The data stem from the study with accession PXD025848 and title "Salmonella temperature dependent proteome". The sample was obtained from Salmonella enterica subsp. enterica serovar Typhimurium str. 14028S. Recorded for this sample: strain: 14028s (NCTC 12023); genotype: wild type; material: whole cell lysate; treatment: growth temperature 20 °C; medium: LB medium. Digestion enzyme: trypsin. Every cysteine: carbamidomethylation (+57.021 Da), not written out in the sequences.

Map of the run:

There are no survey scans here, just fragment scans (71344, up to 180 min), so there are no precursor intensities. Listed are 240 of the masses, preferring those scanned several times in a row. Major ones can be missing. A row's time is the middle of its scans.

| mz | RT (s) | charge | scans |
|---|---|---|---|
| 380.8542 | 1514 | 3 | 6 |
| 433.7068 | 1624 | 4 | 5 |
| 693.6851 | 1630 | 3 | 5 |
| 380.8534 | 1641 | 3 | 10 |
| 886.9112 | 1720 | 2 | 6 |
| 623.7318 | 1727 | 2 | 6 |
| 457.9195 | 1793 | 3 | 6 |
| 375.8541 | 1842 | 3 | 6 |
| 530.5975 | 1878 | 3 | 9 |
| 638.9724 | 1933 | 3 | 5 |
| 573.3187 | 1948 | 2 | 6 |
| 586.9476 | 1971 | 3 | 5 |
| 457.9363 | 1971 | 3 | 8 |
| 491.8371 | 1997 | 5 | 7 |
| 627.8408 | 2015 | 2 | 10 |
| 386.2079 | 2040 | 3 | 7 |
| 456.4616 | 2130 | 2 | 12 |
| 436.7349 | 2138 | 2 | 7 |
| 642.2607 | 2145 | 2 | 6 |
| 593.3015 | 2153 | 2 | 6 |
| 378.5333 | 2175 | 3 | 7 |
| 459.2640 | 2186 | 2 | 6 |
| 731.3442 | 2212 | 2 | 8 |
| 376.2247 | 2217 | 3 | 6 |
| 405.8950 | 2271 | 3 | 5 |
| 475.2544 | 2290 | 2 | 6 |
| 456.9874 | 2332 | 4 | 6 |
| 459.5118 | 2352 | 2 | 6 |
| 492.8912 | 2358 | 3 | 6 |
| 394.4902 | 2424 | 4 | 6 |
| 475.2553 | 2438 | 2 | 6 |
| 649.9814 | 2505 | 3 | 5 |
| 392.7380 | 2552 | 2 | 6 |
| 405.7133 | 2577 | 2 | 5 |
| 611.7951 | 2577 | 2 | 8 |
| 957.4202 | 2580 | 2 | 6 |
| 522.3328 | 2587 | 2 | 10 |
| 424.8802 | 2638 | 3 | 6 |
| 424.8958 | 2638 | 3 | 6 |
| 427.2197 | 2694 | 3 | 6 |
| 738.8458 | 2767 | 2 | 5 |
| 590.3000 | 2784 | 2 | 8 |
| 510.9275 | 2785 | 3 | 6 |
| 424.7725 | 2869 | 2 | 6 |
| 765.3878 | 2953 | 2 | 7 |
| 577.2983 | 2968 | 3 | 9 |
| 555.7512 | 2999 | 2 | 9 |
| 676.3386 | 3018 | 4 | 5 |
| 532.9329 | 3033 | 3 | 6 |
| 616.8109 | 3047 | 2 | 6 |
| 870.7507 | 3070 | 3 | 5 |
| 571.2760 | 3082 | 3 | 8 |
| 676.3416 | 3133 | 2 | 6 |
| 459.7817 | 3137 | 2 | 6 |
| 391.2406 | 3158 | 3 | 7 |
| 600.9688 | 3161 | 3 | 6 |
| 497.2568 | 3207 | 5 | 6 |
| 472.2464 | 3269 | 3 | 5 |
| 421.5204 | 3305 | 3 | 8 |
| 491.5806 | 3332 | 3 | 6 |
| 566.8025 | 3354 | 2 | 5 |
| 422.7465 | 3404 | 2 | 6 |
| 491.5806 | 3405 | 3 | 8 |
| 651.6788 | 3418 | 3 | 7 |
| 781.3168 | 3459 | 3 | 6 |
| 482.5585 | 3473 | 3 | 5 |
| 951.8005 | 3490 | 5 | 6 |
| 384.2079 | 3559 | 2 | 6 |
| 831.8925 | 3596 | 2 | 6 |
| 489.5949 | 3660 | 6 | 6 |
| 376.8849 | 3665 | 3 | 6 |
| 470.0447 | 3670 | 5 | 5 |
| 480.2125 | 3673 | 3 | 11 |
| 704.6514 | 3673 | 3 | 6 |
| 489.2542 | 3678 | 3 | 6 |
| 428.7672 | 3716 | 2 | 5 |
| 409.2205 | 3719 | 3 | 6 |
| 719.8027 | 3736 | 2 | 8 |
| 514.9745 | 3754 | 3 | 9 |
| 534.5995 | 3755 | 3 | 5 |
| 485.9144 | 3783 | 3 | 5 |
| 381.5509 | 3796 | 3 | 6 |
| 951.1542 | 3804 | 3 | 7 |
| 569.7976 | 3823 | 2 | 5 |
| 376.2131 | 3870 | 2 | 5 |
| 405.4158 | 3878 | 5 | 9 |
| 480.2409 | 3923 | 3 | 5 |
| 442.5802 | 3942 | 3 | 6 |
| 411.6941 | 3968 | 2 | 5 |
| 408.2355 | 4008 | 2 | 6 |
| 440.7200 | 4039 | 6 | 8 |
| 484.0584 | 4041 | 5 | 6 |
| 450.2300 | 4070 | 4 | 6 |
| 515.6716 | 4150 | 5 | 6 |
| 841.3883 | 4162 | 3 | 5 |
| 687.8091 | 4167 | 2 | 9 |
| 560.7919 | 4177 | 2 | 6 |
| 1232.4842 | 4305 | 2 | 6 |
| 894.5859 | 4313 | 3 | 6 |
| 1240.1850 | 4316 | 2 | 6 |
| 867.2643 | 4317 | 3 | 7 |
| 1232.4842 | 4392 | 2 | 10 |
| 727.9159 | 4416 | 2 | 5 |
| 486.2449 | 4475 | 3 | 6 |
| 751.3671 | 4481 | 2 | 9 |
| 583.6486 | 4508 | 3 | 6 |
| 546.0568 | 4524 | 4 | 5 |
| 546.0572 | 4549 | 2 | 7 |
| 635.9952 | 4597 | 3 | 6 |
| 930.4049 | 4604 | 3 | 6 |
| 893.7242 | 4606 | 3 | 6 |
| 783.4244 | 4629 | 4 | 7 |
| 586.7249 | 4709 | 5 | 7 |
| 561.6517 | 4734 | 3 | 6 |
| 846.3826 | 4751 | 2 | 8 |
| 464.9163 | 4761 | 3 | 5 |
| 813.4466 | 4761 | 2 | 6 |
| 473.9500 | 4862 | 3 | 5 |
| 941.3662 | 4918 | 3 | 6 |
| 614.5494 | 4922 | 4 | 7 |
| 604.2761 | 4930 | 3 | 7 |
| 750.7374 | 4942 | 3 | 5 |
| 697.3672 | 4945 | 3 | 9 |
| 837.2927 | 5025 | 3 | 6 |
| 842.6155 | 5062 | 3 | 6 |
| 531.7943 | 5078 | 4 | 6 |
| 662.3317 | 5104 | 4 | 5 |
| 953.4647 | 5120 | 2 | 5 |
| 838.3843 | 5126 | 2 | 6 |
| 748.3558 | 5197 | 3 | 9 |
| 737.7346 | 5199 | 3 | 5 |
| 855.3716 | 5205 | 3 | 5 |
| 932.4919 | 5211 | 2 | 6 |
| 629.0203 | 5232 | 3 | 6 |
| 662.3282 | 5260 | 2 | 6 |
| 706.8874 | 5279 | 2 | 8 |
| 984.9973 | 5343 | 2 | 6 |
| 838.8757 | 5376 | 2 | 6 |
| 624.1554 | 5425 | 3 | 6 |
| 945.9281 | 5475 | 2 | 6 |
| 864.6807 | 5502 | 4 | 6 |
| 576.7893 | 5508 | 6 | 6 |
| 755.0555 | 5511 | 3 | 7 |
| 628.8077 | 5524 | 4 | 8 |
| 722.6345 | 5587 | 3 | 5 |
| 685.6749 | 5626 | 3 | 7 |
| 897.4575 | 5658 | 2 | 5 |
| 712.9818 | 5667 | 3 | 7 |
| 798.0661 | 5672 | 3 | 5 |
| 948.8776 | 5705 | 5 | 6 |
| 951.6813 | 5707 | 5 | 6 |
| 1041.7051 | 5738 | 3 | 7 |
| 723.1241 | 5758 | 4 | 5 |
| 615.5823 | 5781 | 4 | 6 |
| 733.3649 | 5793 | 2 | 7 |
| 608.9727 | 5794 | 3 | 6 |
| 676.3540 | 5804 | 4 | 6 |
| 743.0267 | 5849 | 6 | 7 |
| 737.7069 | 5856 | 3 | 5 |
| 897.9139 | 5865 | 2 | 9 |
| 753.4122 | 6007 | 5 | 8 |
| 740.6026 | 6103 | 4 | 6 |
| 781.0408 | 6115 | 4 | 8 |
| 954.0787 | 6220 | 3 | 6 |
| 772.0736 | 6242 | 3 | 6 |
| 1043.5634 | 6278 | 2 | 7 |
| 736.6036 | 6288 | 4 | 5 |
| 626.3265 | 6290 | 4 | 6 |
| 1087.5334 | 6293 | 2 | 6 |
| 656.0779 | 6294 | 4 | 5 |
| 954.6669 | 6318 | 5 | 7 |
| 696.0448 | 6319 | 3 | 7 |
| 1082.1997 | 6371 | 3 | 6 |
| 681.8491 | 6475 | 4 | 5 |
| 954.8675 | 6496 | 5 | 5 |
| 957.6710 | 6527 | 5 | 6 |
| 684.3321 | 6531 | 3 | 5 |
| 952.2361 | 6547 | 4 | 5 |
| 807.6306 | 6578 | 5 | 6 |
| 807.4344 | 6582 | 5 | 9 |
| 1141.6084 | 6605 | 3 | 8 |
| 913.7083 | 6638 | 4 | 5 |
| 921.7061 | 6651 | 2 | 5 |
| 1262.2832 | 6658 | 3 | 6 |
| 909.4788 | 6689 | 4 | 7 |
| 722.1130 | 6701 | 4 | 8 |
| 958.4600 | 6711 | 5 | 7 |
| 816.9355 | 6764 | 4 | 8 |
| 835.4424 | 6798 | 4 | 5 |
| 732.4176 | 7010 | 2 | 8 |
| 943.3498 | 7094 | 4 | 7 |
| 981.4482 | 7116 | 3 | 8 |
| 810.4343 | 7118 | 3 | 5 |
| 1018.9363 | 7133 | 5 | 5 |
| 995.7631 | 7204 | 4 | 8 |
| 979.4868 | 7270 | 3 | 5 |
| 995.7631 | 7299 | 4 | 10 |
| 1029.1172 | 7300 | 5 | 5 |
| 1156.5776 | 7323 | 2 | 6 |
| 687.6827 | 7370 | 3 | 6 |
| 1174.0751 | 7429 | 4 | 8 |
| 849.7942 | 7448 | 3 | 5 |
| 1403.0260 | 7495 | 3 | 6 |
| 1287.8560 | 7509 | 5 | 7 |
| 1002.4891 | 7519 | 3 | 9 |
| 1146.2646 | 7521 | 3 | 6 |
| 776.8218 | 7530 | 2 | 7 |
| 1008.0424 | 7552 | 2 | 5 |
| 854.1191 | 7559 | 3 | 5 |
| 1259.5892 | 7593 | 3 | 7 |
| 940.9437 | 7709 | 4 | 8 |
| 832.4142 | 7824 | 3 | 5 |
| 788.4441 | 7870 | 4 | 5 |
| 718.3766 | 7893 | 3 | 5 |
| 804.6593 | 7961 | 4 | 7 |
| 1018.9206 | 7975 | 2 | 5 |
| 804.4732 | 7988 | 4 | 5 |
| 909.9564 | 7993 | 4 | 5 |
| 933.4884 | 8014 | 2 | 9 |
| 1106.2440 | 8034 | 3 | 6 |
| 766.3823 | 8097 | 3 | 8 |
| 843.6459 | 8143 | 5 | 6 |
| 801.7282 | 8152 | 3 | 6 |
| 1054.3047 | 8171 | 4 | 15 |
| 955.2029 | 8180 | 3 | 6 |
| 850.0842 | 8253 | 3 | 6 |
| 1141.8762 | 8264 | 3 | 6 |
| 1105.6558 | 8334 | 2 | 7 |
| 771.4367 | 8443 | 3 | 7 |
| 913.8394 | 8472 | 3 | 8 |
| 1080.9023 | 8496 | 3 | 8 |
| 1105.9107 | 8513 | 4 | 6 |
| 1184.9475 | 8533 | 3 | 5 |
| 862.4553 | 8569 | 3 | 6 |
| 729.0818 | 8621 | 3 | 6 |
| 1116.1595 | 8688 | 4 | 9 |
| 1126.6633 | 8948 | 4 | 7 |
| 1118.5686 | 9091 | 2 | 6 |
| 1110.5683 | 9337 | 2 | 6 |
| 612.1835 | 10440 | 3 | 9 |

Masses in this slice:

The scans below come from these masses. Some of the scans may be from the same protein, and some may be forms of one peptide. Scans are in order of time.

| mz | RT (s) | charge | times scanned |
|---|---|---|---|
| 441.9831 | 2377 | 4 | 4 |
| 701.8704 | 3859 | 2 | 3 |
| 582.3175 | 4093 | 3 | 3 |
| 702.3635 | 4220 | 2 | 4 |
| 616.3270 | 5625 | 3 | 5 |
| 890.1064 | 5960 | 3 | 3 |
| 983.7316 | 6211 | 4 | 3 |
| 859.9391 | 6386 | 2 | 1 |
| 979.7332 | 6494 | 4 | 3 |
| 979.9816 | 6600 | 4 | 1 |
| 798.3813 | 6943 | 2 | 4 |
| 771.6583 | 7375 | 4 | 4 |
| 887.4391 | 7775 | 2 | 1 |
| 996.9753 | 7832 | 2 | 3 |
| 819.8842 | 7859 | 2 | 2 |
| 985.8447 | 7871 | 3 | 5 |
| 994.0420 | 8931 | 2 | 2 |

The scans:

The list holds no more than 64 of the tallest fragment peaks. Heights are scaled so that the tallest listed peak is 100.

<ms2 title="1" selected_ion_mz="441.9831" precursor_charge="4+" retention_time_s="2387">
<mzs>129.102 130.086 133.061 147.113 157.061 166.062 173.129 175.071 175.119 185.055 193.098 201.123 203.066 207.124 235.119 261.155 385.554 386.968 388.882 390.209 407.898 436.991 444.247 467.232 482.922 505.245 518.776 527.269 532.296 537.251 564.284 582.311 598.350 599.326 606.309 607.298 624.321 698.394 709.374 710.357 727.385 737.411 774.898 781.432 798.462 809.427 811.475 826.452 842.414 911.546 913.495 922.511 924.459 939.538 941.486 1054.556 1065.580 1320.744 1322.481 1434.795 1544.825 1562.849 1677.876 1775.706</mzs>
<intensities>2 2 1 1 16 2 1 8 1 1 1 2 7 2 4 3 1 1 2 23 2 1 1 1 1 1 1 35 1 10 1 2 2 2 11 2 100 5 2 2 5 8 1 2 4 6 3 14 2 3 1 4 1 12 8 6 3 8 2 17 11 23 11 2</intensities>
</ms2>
Ion assignments: [(175.119, "y1 +R"), (390.209, "y4 +GTG"), (527.269, "y5 +H"), (624.321, "y6 +P"), (737.411, "y7 +L"), (1065.580, "y11"), (407.898, "y12(3+) +R"), (1320.744, "y13 +V"), (1434.795, "y14 +N"), (1562.849, "y15 +Q"), (1677.876, "y16 +D"), (203.066, "b2 +SD"), (606.309, "y6-H2O"), (607.298, "y6-NH3"), (185.055, "b2-H2O"), (175.071, "a2"), (173.129, "internal TV-CO"), (201.123, "internal TV"), (207.124, "internal PH-CO"), (235.119, "internal PH")]
Leading candidate: SDQNVRGATVLPHGTGR
Assignment confidence: 0.99

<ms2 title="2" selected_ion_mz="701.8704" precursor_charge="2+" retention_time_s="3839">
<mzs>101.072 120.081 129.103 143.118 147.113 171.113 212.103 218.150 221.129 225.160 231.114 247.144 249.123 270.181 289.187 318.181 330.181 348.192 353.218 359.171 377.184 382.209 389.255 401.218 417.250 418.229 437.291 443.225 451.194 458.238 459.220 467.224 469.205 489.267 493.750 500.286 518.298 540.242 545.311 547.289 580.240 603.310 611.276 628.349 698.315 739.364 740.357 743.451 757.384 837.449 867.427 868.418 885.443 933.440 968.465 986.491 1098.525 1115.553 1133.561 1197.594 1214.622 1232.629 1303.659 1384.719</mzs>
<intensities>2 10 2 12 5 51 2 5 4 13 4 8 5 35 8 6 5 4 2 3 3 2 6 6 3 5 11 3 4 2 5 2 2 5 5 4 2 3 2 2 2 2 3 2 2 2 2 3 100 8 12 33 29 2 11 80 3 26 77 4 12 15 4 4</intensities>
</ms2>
Ion assignments: [(147.113, "y1 +K"), (218.150, "y2 +A"), (289.187, "y3 +A"), (418.229, "y4 +E"), (489.267, "y5 +A"), (603.310, "y6 +N"), (757.384, "y8 +GP"), (885.443, "y9 +Q"), (443.225, "y9(2+)"), (986.491, "y10 +T"), (493.750, "y10(2+)"), (1133.561, "y11 +F"), (1232.629, "y12 +V"), (1303.659, "y13 +A"), (171.113, "b2 +VA"), (270.181, "b3 +V"), (417.250, "b4 +F"), (518.298, "b5 +T"), (129.103, "y1-H2O"), (740.357, "y8-NH3"), (867.427, "y9-H2O"), (868.418, "y9-NH3"), (1115.553, "y11-H2O"), (1214.622, "y12-H2O"), (500.286, "b5-H2O"), (628.349, "b6-H2O"), (143.118, "a2"), (389.255, "a4"), (212.103, "internal PN"), (221.129, "internal FT-CO"), (231.114, "internal FT-H2O"), (247.144, "internal VF"), (249.123, "internal FT"), (318.181, "internal AVF"), (330.181, "internal VFT-H2O"), (348.192, "internal VFT"), (359.171, "internal FTQ-H2O"), (377.184, "internal FTQ"), (101.072, "immonium Q"), (120.081, "immonium F")]
Leading candidate: VAVFTQGPNAEAAK
Assignment confidence: 0.98

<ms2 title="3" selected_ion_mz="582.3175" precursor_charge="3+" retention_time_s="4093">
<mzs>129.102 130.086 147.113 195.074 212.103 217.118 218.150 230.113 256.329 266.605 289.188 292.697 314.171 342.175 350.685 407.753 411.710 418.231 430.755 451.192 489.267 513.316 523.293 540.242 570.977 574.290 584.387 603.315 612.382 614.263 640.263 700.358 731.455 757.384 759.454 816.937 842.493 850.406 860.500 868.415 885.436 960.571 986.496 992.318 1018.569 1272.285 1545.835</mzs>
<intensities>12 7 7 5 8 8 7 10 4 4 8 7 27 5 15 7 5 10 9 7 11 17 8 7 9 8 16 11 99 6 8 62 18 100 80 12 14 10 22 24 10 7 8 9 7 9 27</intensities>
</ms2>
Relative to scan 2, this peptide measures about 342.20 Da heavier. Shared peaks include scan 2's y2, y3, y4, y5, y6, y8, y9 and y10. Shifted by that mass: scan 2's b2 to 513.316 (b5 here), b3 to 612.382 (b6 here), b4 to 759.454 (b7 here), b5 to 860.500 (b8 here).
Ion assignments: [(147.113, "y1 +K"), (218.150, "y2 +A"), (289.188, "y3 +A"), (418.231, "y4 +E"), (489.267, "y5 +A"), (603.315, "y6 +N"), (700.358, "y7 +P"), (350.685, "y7(2+)"), (757.384, "y8 +G"), (885.436, "y9 +Q"), (986.496, "y10 +T"), (513.316, "b5"), (612.382, "b6 +V"), (759.454, "b7 +F"), (860.500, "b8 +T"), (430.755, "b8(2+)"), (523.293, "b10(2+) +QG"), (129.102, "y1-H2O"), (130.086, "y1-NH3"), (342.175, "y7-NH3(2+)"), (868.415, "y9-NH3"), (842.493, "b8-H2O"), (584.387, "a6"), (731.455, "a7"), (212.103, "internal PN"), (230.113, "internal TQ")]
Leading candidate: SVRVAVFTQGPNAEAAK
Assignment confidence: 0.99

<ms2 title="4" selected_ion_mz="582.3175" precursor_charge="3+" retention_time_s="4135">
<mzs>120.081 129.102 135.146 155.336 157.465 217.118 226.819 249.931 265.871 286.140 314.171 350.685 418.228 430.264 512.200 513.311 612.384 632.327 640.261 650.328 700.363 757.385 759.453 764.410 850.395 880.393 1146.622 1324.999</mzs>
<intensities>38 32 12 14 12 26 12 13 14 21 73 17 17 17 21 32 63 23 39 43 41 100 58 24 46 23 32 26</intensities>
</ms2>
Same precursor as scan 3. The peaks in common include that scan's b5, b6, b7, y4, y7, y7(2+) and y8.
Ion assignments: [(418.228, "y4"), (700.363, "y7 +PNA"), (350.685, "y7(2+)"), (757.385, "y8 +G"), (513.311, "b5"), (612.384, "b6 +V"), (759.453, "b7 +F"), (129.102, "y1-H2O"), (120.081, "immonium F")]
Leading candidate: SVRVAVFTQGPNAEAAK
Assignment confidence: 0.90

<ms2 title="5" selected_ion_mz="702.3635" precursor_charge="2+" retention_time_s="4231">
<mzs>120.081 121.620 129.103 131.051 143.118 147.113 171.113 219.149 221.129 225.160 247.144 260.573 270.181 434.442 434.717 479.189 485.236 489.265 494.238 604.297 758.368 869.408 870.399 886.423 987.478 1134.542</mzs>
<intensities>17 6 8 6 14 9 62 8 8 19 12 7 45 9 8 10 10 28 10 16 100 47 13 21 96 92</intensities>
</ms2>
Compared with scan 2, the neutral mass is about 0.99 Da heavier. Shared peaks include that scan's b2, b3, y1 and y5. Shifted by that mass, divided by the ion's charge: that scan's y6 to 604.297, y8 to 758.368, y9 to 886.423, y10 to 987.478, y10(2+) to 494.238.
Ion assignments: [(147.113, "y1 +K"), (489.265, "y5"), (604.297, "y6 +N(deam)"), (758.368, "y8 +GP"), (886.423, "y9 +Q"), (987.478, "y10 +T"), (494.238, "y10(2+)"), (1134.542, "y11 +F"), (171.113, "b2 +VA"), (270.181, "b3 +V"), (129.103, "y1-H2O"), (869.408, "y9-NH3"), (434.717, "y9-H2O(2+)"), (485.236, "y10-H2O(2+)"), (143.118, "a2"), (219.149, "internal VF-CO"), (247.144, "internal VF"), (120.081, "immonium F")]
Leading candidate: VAVFTQGPN(deam)AEAAK
Assignment confidence: 0.98

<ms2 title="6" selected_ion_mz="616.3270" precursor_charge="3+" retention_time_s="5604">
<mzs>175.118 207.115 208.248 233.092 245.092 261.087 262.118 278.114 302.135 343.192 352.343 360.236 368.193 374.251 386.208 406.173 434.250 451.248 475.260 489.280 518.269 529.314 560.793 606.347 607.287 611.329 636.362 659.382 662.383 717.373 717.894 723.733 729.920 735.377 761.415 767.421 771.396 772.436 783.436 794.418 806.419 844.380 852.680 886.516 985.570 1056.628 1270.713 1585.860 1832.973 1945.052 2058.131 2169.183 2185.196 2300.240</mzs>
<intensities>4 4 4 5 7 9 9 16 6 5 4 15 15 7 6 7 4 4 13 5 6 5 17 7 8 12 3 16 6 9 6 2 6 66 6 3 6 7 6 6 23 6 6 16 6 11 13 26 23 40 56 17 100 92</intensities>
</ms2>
Ion assignments: [(374.251, "y3 +ARK"), (489.280, "y4 +D"), (659.382, "y6 +GI"), (886.516, "y8 +NL"), (985.570, "y9 +V"), (1056.628, "y10 +A"), (1270.713, "y12 +DV"), (1585.860, "y15 +ESV"), (262.118, "b2 +FN"), (245.092, "b2-NH3"), (844.380, "b8-H2O")]
Leading candidate: FNESVDVAVNLGIDARK
Assignment confidence: 0.99

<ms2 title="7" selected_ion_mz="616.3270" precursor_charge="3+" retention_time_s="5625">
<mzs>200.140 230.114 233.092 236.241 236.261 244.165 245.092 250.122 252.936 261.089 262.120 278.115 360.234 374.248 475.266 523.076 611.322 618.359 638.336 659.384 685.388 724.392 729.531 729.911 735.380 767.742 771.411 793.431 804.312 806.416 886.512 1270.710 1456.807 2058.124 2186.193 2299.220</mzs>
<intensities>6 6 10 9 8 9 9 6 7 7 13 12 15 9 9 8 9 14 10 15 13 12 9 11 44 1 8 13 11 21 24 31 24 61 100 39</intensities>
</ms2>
Same precursor as scan 6 and at about the same time. Recurring here: that scan's b2, y3, y6, y8 and y12.
Ion assignments: [(374.248, "y3 +ARK"), (659.384, "y6 +GID"), (886.512, "y8 +NL"), (1270.710, "y12"), (685.388, "y13(2+) +V"), (1456.807, "y14 +S"), (793.431, "y15(2+) +E"), (262.120, "b2 +FN"), (245.092, "b2-NH3")]
Leading candidate: FNESVDVAVNLGIDARK
Assignment confidence: 0.90

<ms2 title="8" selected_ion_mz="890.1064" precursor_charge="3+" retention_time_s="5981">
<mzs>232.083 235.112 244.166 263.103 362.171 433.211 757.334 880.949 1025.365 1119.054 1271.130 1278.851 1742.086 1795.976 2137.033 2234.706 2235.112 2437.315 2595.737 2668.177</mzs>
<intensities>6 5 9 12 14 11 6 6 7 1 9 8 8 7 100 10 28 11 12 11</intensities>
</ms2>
Ion assignments: [(244.166, "y2 +PK"), (2137.033, "y19"), (263.103, "b2 +FD"), (362.171, "b3 +V"), (433.211, "b4 +A")]
Leading candidate: FDVAVGANDAYGQYDENLVQRVPK
Assignment confidence: 0.60

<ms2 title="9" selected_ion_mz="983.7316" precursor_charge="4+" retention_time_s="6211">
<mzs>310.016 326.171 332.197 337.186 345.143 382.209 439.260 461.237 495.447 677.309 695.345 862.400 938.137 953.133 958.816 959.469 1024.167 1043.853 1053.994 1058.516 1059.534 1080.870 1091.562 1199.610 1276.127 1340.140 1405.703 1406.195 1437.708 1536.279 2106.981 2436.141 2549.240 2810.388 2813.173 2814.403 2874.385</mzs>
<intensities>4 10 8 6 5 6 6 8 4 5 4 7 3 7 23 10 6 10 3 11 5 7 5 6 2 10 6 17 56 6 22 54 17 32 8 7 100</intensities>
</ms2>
Ion assignments: [(2106.981, "y19"), (1053.994, "y19(2+)"), (2436.141, "y22 +TEV"), (2549.240, "y23 +I"), (2874.385, "y26 +PVE"), (1437.708, "y26(2+)"), (958.816, "y26(3+)"), (1024.167, "y28(3+) +PV"), (332.197, "b3 +FLA"), (461.237, "b4 +E"), (677.309, "b6 +TD"), (862.400, "b8 +QG"), (1058.516, "b10 +PV"), (2810.388, "y26-CH4SO"), (1405.703, "y26-CH4SO(2+)"), (326.171, "internal PVE"), (345.143, "internal TDQ"), (382.209, "internal QGPV"), (1406.195, "y26-CH4SO(2+) iso1")]
Leading candidate: FLAETDQGPVPVEITEVEDDHVVVDGNHM(ox)LAGQNLK
Assignment confidence: 0.60

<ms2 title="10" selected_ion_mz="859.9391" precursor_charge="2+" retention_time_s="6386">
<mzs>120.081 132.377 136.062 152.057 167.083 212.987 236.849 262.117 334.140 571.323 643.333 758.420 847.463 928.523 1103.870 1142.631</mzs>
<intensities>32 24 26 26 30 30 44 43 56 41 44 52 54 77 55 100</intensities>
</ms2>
Against scan 6, the neutral mass is about 128.10 Da lighter. Shared peaks include scan 6's b2. Shifted by that mass: scan 6's y8 to 758.420 (y7 here), y10 to 928.523 (y9 here), y12 to 1142.631 (y11 here).
Ion assignments: [(758.420, "y7"), (928.523, "y9 +AV"), (1142.631, "y11 +DV"), (262.117, "b2 +FN"), (120.081, "immonium F")]
Leading candidate: FNESVDVAVNLGIDAR
Assignment confidence: 0.90

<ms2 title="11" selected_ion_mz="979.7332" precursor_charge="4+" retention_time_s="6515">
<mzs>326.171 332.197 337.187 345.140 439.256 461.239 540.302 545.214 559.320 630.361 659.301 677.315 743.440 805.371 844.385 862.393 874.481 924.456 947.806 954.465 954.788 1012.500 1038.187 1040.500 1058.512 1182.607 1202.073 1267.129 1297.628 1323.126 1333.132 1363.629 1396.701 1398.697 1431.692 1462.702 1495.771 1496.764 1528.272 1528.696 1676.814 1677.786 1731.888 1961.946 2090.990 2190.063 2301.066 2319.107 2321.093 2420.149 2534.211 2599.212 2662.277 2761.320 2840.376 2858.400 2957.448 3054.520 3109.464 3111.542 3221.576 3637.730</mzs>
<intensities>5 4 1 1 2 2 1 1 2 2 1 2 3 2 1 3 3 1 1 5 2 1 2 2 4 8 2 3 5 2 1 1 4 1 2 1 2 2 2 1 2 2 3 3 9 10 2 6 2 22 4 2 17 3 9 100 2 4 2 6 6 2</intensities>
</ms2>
Ion assignments: [(559.320, "y5"), (630.361, "y6 +A"), (743.440, "y7 +L"), (874.481, "y8 +M"), (1182.607, "y11 +GNH"), (1297.628, "y12 +D"), (1396.701, "y13 +V"), (1495.771, "y14 +V"), (1731.888, "y16 +HV"), (1961.946, "y18 +DD"), (2090.990, "y19 +E"), (2190.063, "y20 +V"), (2319.107, "y21 +E"), (2420.149, "y22 +T"), (1267.129, "y23(2+) +I"), (2662.277, "y24 +E"), (2858.400, "y26 +PV"), (2957.448, "y27 +V"), (3054.520, "y28 +P"), (3111.542, "y29 +G"), (332.197, "b3 +FLA"), (461.239, "b4 +E"), (677.315, "b6 +TD"), (805.371, "b7 +Q"), (862.393, "b8 +G"), (1058.512, "b10 +PV"), (1496.764, "b14"), (1323.126, "y24-NH3(2+)"), (2840.376, "y26-H2O"), (3221.576, "y30-H2O"), (3637.730, "y34-H2O"), (659.301, "b6-H2O"), (844.385, "b8-H2O"), (1040.500, "b10-H2O"), (1202.073, "b22-H2O(2+)"), (326.171, "internal PVE"), (345.140, "internal TDQ"), (439.256, "internal PVEI"), (540.302, "internal PVEIT")]
Leading candidate: FLAETDQGPVPVEITEVEDDHVVVDGNHMLAGQNLK
Assignment confidence: 0.99

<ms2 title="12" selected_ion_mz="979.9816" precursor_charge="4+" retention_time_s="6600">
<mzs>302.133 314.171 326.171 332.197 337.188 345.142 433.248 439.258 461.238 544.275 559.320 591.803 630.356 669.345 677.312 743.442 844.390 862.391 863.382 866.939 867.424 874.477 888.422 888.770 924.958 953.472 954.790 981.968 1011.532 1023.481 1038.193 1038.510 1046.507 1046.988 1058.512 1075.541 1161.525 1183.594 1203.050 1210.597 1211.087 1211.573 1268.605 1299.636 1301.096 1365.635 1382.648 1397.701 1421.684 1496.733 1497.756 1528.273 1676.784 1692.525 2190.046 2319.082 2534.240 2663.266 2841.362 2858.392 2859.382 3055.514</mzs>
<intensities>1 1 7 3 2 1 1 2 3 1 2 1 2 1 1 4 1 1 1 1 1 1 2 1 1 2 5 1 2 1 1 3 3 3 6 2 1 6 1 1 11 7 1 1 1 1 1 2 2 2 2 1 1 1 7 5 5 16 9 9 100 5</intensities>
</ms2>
Compared with scan 11, this peptide measures about 0.99 Da heavier. Recurring here: that scan's b4, b6, b8, b10, y5, y6, y7 and y8. Moved by the same mass: that scan's y11 to 1183.594, y13 to 1397.701, y14 to 1496.733, y24 to 2663.266, y26 to 2859.382.
Ion assignments: [(559.320, "y5"), (630.356, "y6 +A"), (743.442, "y7 +L"), (874.477, "y8 +M"), (1011.532, "y9 +H"), (1183.594, "y11 +GN(deam)"), (1397.701, "y13 +VD"), (1496.733, "y14 +V"), (866.939, "y16(2+) +HV"), (981.968, "y18(2+) +DD"), (1046.507, "y19(2+) +E"), (2534.240, "y23"), (2663.266, "y24 +E"), (888.422, "y24(3+)"), (2859.382, "y26 +PV"), (3055.514, "y28 +PV"), (1528.273, "y28(2+)"), (1038.193, "y29(3+) +G"), (332.197, "b3 +FLA"), (461.238, "b4 +E"), (677.312, "b6 +TD"), (862.391, "b8 +QG"), (1058.512, "b10 +PV"), (1161.525, "b21(2+)"), (1211.087, "b22(2+) +V"), (2841.362, "y26-H2O"), (1421.684, "y26-NH3(2+)"), (544.275, "b5-H2O"), (844.390, "b8-H2O"), (302.133, "internal AET"), (314.171, "internal LAE"), (326.171, "internal PVE"), (345.142, "internal TDQ"), (439.258, "internal PVEI"), (669.345, "internal PVEITE")]
Leading candidate: FLAETDQGPVPVEITEVEDDHVVVDGN(deam)HMLAGQNLK
Assignment confidence: 0.95

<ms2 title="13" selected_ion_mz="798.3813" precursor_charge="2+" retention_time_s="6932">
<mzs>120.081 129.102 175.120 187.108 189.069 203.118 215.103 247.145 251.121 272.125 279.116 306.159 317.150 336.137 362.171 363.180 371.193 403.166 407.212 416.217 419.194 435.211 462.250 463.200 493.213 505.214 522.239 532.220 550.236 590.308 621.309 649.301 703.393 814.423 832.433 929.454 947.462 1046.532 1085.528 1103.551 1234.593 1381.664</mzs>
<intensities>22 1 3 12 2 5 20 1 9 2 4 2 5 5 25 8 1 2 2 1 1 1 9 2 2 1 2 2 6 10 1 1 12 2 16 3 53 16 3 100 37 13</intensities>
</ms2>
Ion assignments: [(175.120, "y1 +R"), (306.159, "y2 +M"), (363.180, "y3 +G"), (462.250, "y4 +V"), (590.308, "y5 +Q"), (703.393, "y6 +L"), (832.433, "y7 +E"), (947.462, "y8 +D"), (1046.532, "y9 +V"), (1103.551, "y10 +G"), (1234.593, "y11 +M"), (1381.664, "y12 +F"), (215.103, "b2 +DV"), (362.171, "b3 +F"), (493.213, "b4 +M"), (550.236, "b5 +G"), (649.301, "b6 +V"), (814.423, "y7-H2O"), (929.454, "y8-H2O"), (532.220, "b5-H2O"), (187.108, "a2"), (522.239, "a5"), (621.309, "a6"), (189.069, "internal MG"), (247.145, "internal VF"), (251.121, "internal FM-CO"), (272.125, "internal GVD"), (279.116, "internal FM"), (336.137, "internal FMG"), (371.193, "internal ELQ"), (403.166, "internal MGVD"), (120.081, "immonium F")]
Leading candidate: DVFMGVDELQVGMR
Assignment confidence: 0.99

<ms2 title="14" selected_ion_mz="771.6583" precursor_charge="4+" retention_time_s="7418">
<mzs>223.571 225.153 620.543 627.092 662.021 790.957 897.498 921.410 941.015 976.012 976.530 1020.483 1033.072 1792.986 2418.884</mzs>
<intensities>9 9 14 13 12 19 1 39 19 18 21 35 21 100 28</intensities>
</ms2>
Ion assignments: [(790.957, "y15(2+)"), (1792.986, "y17 +PD"), (921.410, "b8"), (1020.483, "b9 +V")]
Leading candidate: KGEMNFDVVIASPDAMRVVGQLGQVLGPR
Assignment confidence: 0.60

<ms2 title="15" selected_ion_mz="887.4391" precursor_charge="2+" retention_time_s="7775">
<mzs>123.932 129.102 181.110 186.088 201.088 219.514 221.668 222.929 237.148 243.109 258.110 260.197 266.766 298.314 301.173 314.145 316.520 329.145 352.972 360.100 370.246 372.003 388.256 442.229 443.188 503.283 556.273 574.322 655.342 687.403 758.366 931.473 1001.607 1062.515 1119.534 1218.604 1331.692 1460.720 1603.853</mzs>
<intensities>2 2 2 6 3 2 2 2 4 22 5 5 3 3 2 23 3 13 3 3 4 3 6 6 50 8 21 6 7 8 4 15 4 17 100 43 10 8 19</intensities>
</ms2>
Ion assignments: [(260.197, "y2 +IK"), (388.256, "y3 +Q"), (503.283, "y4 +D"), (574.322, "y5 +A"), (687.403, "y6 +L"), (931.473, "y8 +ED"), (1062.515, "y9 +M"), (1119.534, "y10 +G"), (1218.604, "y11 +V"), (1331.692, "y12 +L"), (1460.720, "y13 +E"), (186.088, "b2 +(carb)-AA"), (243.109, "b3 +G"), (314.145, "b4 +A"), (443.188, "b5 +E"), (556.273, "b6 +L"), (655.342, "b7 +V"), (129.102, "y1-H2O"), (370.246, "y3-H2O"), (201.088, "internal AE"), (258.110, "internal GAE"), (329.145, "internal AGAE")]
Leading candidate: (carb)-AAGAELVGMEDLADQIK
Assignment confidence: 0.90

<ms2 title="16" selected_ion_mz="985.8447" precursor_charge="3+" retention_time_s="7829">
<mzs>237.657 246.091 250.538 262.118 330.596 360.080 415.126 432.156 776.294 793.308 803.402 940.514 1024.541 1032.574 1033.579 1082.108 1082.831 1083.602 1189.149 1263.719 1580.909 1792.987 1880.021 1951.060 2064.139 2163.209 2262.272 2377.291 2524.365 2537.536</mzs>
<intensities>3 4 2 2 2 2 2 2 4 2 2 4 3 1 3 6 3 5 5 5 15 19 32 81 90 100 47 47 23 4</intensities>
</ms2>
Ion assignments: [(1580.909, "y15"), (1792.987, "y17 +PD"), (1880.021, "y18 +S"), (940.514, "y18(2+)"), (1951.060, "y19 +A"), (2064.139, "y20 +I"), (1032.574, "y20(2+)"), (2163.209, "y21 +V"), (1082.108, "y21(2+)"), (2262.272, "y22 +V"), (2377.291, "y23 +D"), (1189.149, "y23(2+)"), (2524.365, "y24 +F"), (432.156, "b4"), (415.126, "b4-NH3"), (776.294, "b7-NH3"), (246.091, "internal MN"), (262.118, "internal NF")]
Leading candidate: GEMNFDVVIASPDAMRVVGQLGQVLGPR
Assignment confidence: 0.90

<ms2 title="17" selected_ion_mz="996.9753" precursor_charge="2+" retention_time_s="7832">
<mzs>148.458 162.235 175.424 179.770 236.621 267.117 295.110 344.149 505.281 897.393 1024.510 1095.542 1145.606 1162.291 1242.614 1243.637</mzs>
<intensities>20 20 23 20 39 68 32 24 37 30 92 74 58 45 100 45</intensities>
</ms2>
Ion assignments: [(505.281, "y4"), (1024.510, "y9"), (1095.542, "y10 +A"), (1242.614, "y11 +F"), (295.110, "b2 +MY"), (267.117, "a2")]
Leading candidate: MYVDEIFAGLDYANFPK
Assignment confidence: 0.90

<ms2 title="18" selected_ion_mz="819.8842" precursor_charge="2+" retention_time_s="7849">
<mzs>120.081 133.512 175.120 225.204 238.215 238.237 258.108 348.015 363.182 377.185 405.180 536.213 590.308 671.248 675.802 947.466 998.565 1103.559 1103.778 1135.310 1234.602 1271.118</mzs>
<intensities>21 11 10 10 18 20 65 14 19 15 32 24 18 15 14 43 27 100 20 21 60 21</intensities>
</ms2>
Against scan 13, this peptide measures about 43.01 Da heavier. Recurring here: that scan's y1, y3, y5, y8, y10 and y11. Moved by the same mass: that scan's b2 to 258.108, b3 to 405.180, b4 to 536.213.
Ion assignments: [(175.120, "y1 +R"), (363.182, "y3 +GM"), (590.308, "y5 +QV"), (947.466, "y8 +DEL"), (1103.559, "y10 +GV"), (1234.602, "y11 +M"), (258.108, "b2 +(carb)-DV"), (405.180, "b3 +F"), (536.213, "b4 +M"), (377.185, "a3"), (120.081, "immonium F")]
Leading candidate: (carb)-DVFMGVDELQVGMR
Assignment confidence: 0.85

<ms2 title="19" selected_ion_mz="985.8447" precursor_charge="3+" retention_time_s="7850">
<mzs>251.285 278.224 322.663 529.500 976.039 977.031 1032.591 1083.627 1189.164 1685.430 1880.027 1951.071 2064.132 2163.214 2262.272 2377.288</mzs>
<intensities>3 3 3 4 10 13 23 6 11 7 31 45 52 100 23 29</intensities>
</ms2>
Same precursor as scan 16 and at about the same time. Recurring here: that scan's y18, y19, y20, y20(2+), y21, y22, y23 and y23(2+).
Ion assignments: [(1880.027, "y18"), (1951.071, "y19 +A"), (976.039, "y19(2+)"), (2064.132, "y20 +I"), (1032.591, "y20(2+)"), (2163.214, "y21 +V"), (2262.272, "y22 +V"), (2377.288, "y23 +D"), (1189.164, "y23(2+)")]
Leading candidate: GEMNFDVVIASPDAMRVVGQLGQVLGPR
Assignment confidence: 0.60

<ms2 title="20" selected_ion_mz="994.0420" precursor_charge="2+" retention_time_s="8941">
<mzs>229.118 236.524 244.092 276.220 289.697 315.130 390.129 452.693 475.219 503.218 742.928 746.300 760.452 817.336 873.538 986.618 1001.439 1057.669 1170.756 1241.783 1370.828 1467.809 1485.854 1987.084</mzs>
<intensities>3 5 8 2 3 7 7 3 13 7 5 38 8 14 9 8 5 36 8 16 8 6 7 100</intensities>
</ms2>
Ion assignments: [(760.452, "y7"), (873.538, "y8 +L"), (986.618, "y9 +L"), (1057.669, "y10 +A"), (1170.756, "y11 +I"), (1241.783, "y12 +A"), (1370.828, "y13 +E"), (742.928, "y14(2+) +N"), (390.129, "b3 +(pyro)-QYD"), (503.218, "b4 +I"), (746.300, "b6 +NE"), (817.336, "b7 +A"), (1001.439, "b9 +IA"), (475.219, "a4"), (1987.084, "parent"), (229.118, "internal DI"), (244.092, "internal NE"), (315.130, "internal NEA")]
Leading candidate: (pyro)-QYDINEAIALLKELATAK
Assignment confidence: 0.99

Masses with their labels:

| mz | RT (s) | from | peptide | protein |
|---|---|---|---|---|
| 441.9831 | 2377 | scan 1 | SDQNVRGATVLPHGTGR | rplA |
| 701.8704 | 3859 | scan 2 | VAVFTQGPNAEAAK | rplA |
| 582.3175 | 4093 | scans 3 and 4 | SVRVAVFTQGPNAEAAK | rplA |
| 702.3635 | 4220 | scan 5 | VAVFTQGPN(deam)AEAAK | rplA |
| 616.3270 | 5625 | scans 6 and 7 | FNESVDVAVNLGIDARK | rplA |
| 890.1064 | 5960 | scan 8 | FDVAVGANDAYGQYDENLVQRVPK (uncertain) | slyD, if the peptide is right |
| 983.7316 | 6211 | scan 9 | FLAETDQGPVPVEITEVEDDHVVVDGNHM(ox)LAGQNLK (uncertain) | slyD, if the peptide is right |
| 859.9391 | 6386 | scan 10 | FNESVDVAVNLGIDAR | rplA |
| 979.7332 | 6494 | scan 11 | FLAETDQGPVPVEITEVEDDHVVVDGNHMLAGQNLK | slyD |
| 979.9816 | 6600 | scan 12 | FLAETDQGPVPVEITEVEDDHVVVDGN(deam)HMLAGQNLK | slyD |
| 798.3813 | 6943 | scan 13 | DVFMGVDELQVGMR | slyD |
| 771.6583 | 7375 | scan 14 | KGEMNFDVVIASPDAMRVVGQLGQVLGPR (uncertain) | rplA, if the peptide is right |
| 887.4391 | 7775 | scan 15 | (carb)-AAGAELVGMEDLADQIK | rplA |
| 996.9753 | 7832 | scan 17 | MYVDEIFAGLDYANFPK | folE |
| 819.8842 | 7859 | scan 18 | (carb)-DVFMGVDELQVGMR | slyD |
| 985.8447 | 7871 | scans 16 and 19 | GEMNFDVVIASPDAMRVVGQLGQVLGPR | rplA |
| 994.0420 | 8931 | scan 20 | (pyro)-QYDINEAIALLKELATAK | rplA |

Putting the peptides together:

- Scans 1, 2, 3, 4, 5, 6, 7, 10, 15, 16 and 20: 8 peptides of Large ribosomal subunit protein uL1 (rplA, P0A2A3). These scans cover residues 20-105 and 107-134 of its 234 residues. Scans 14 and 19 may belong here too.
- Scans 11, 12, 13 and 18: 2 peptides of Peptidyl-prolyl cis-trans isomerase (slyD, A0A0F6B7Q2). These scans cover residues 82-131 of its 196 residues. Scans 8 and 9 may belong here too.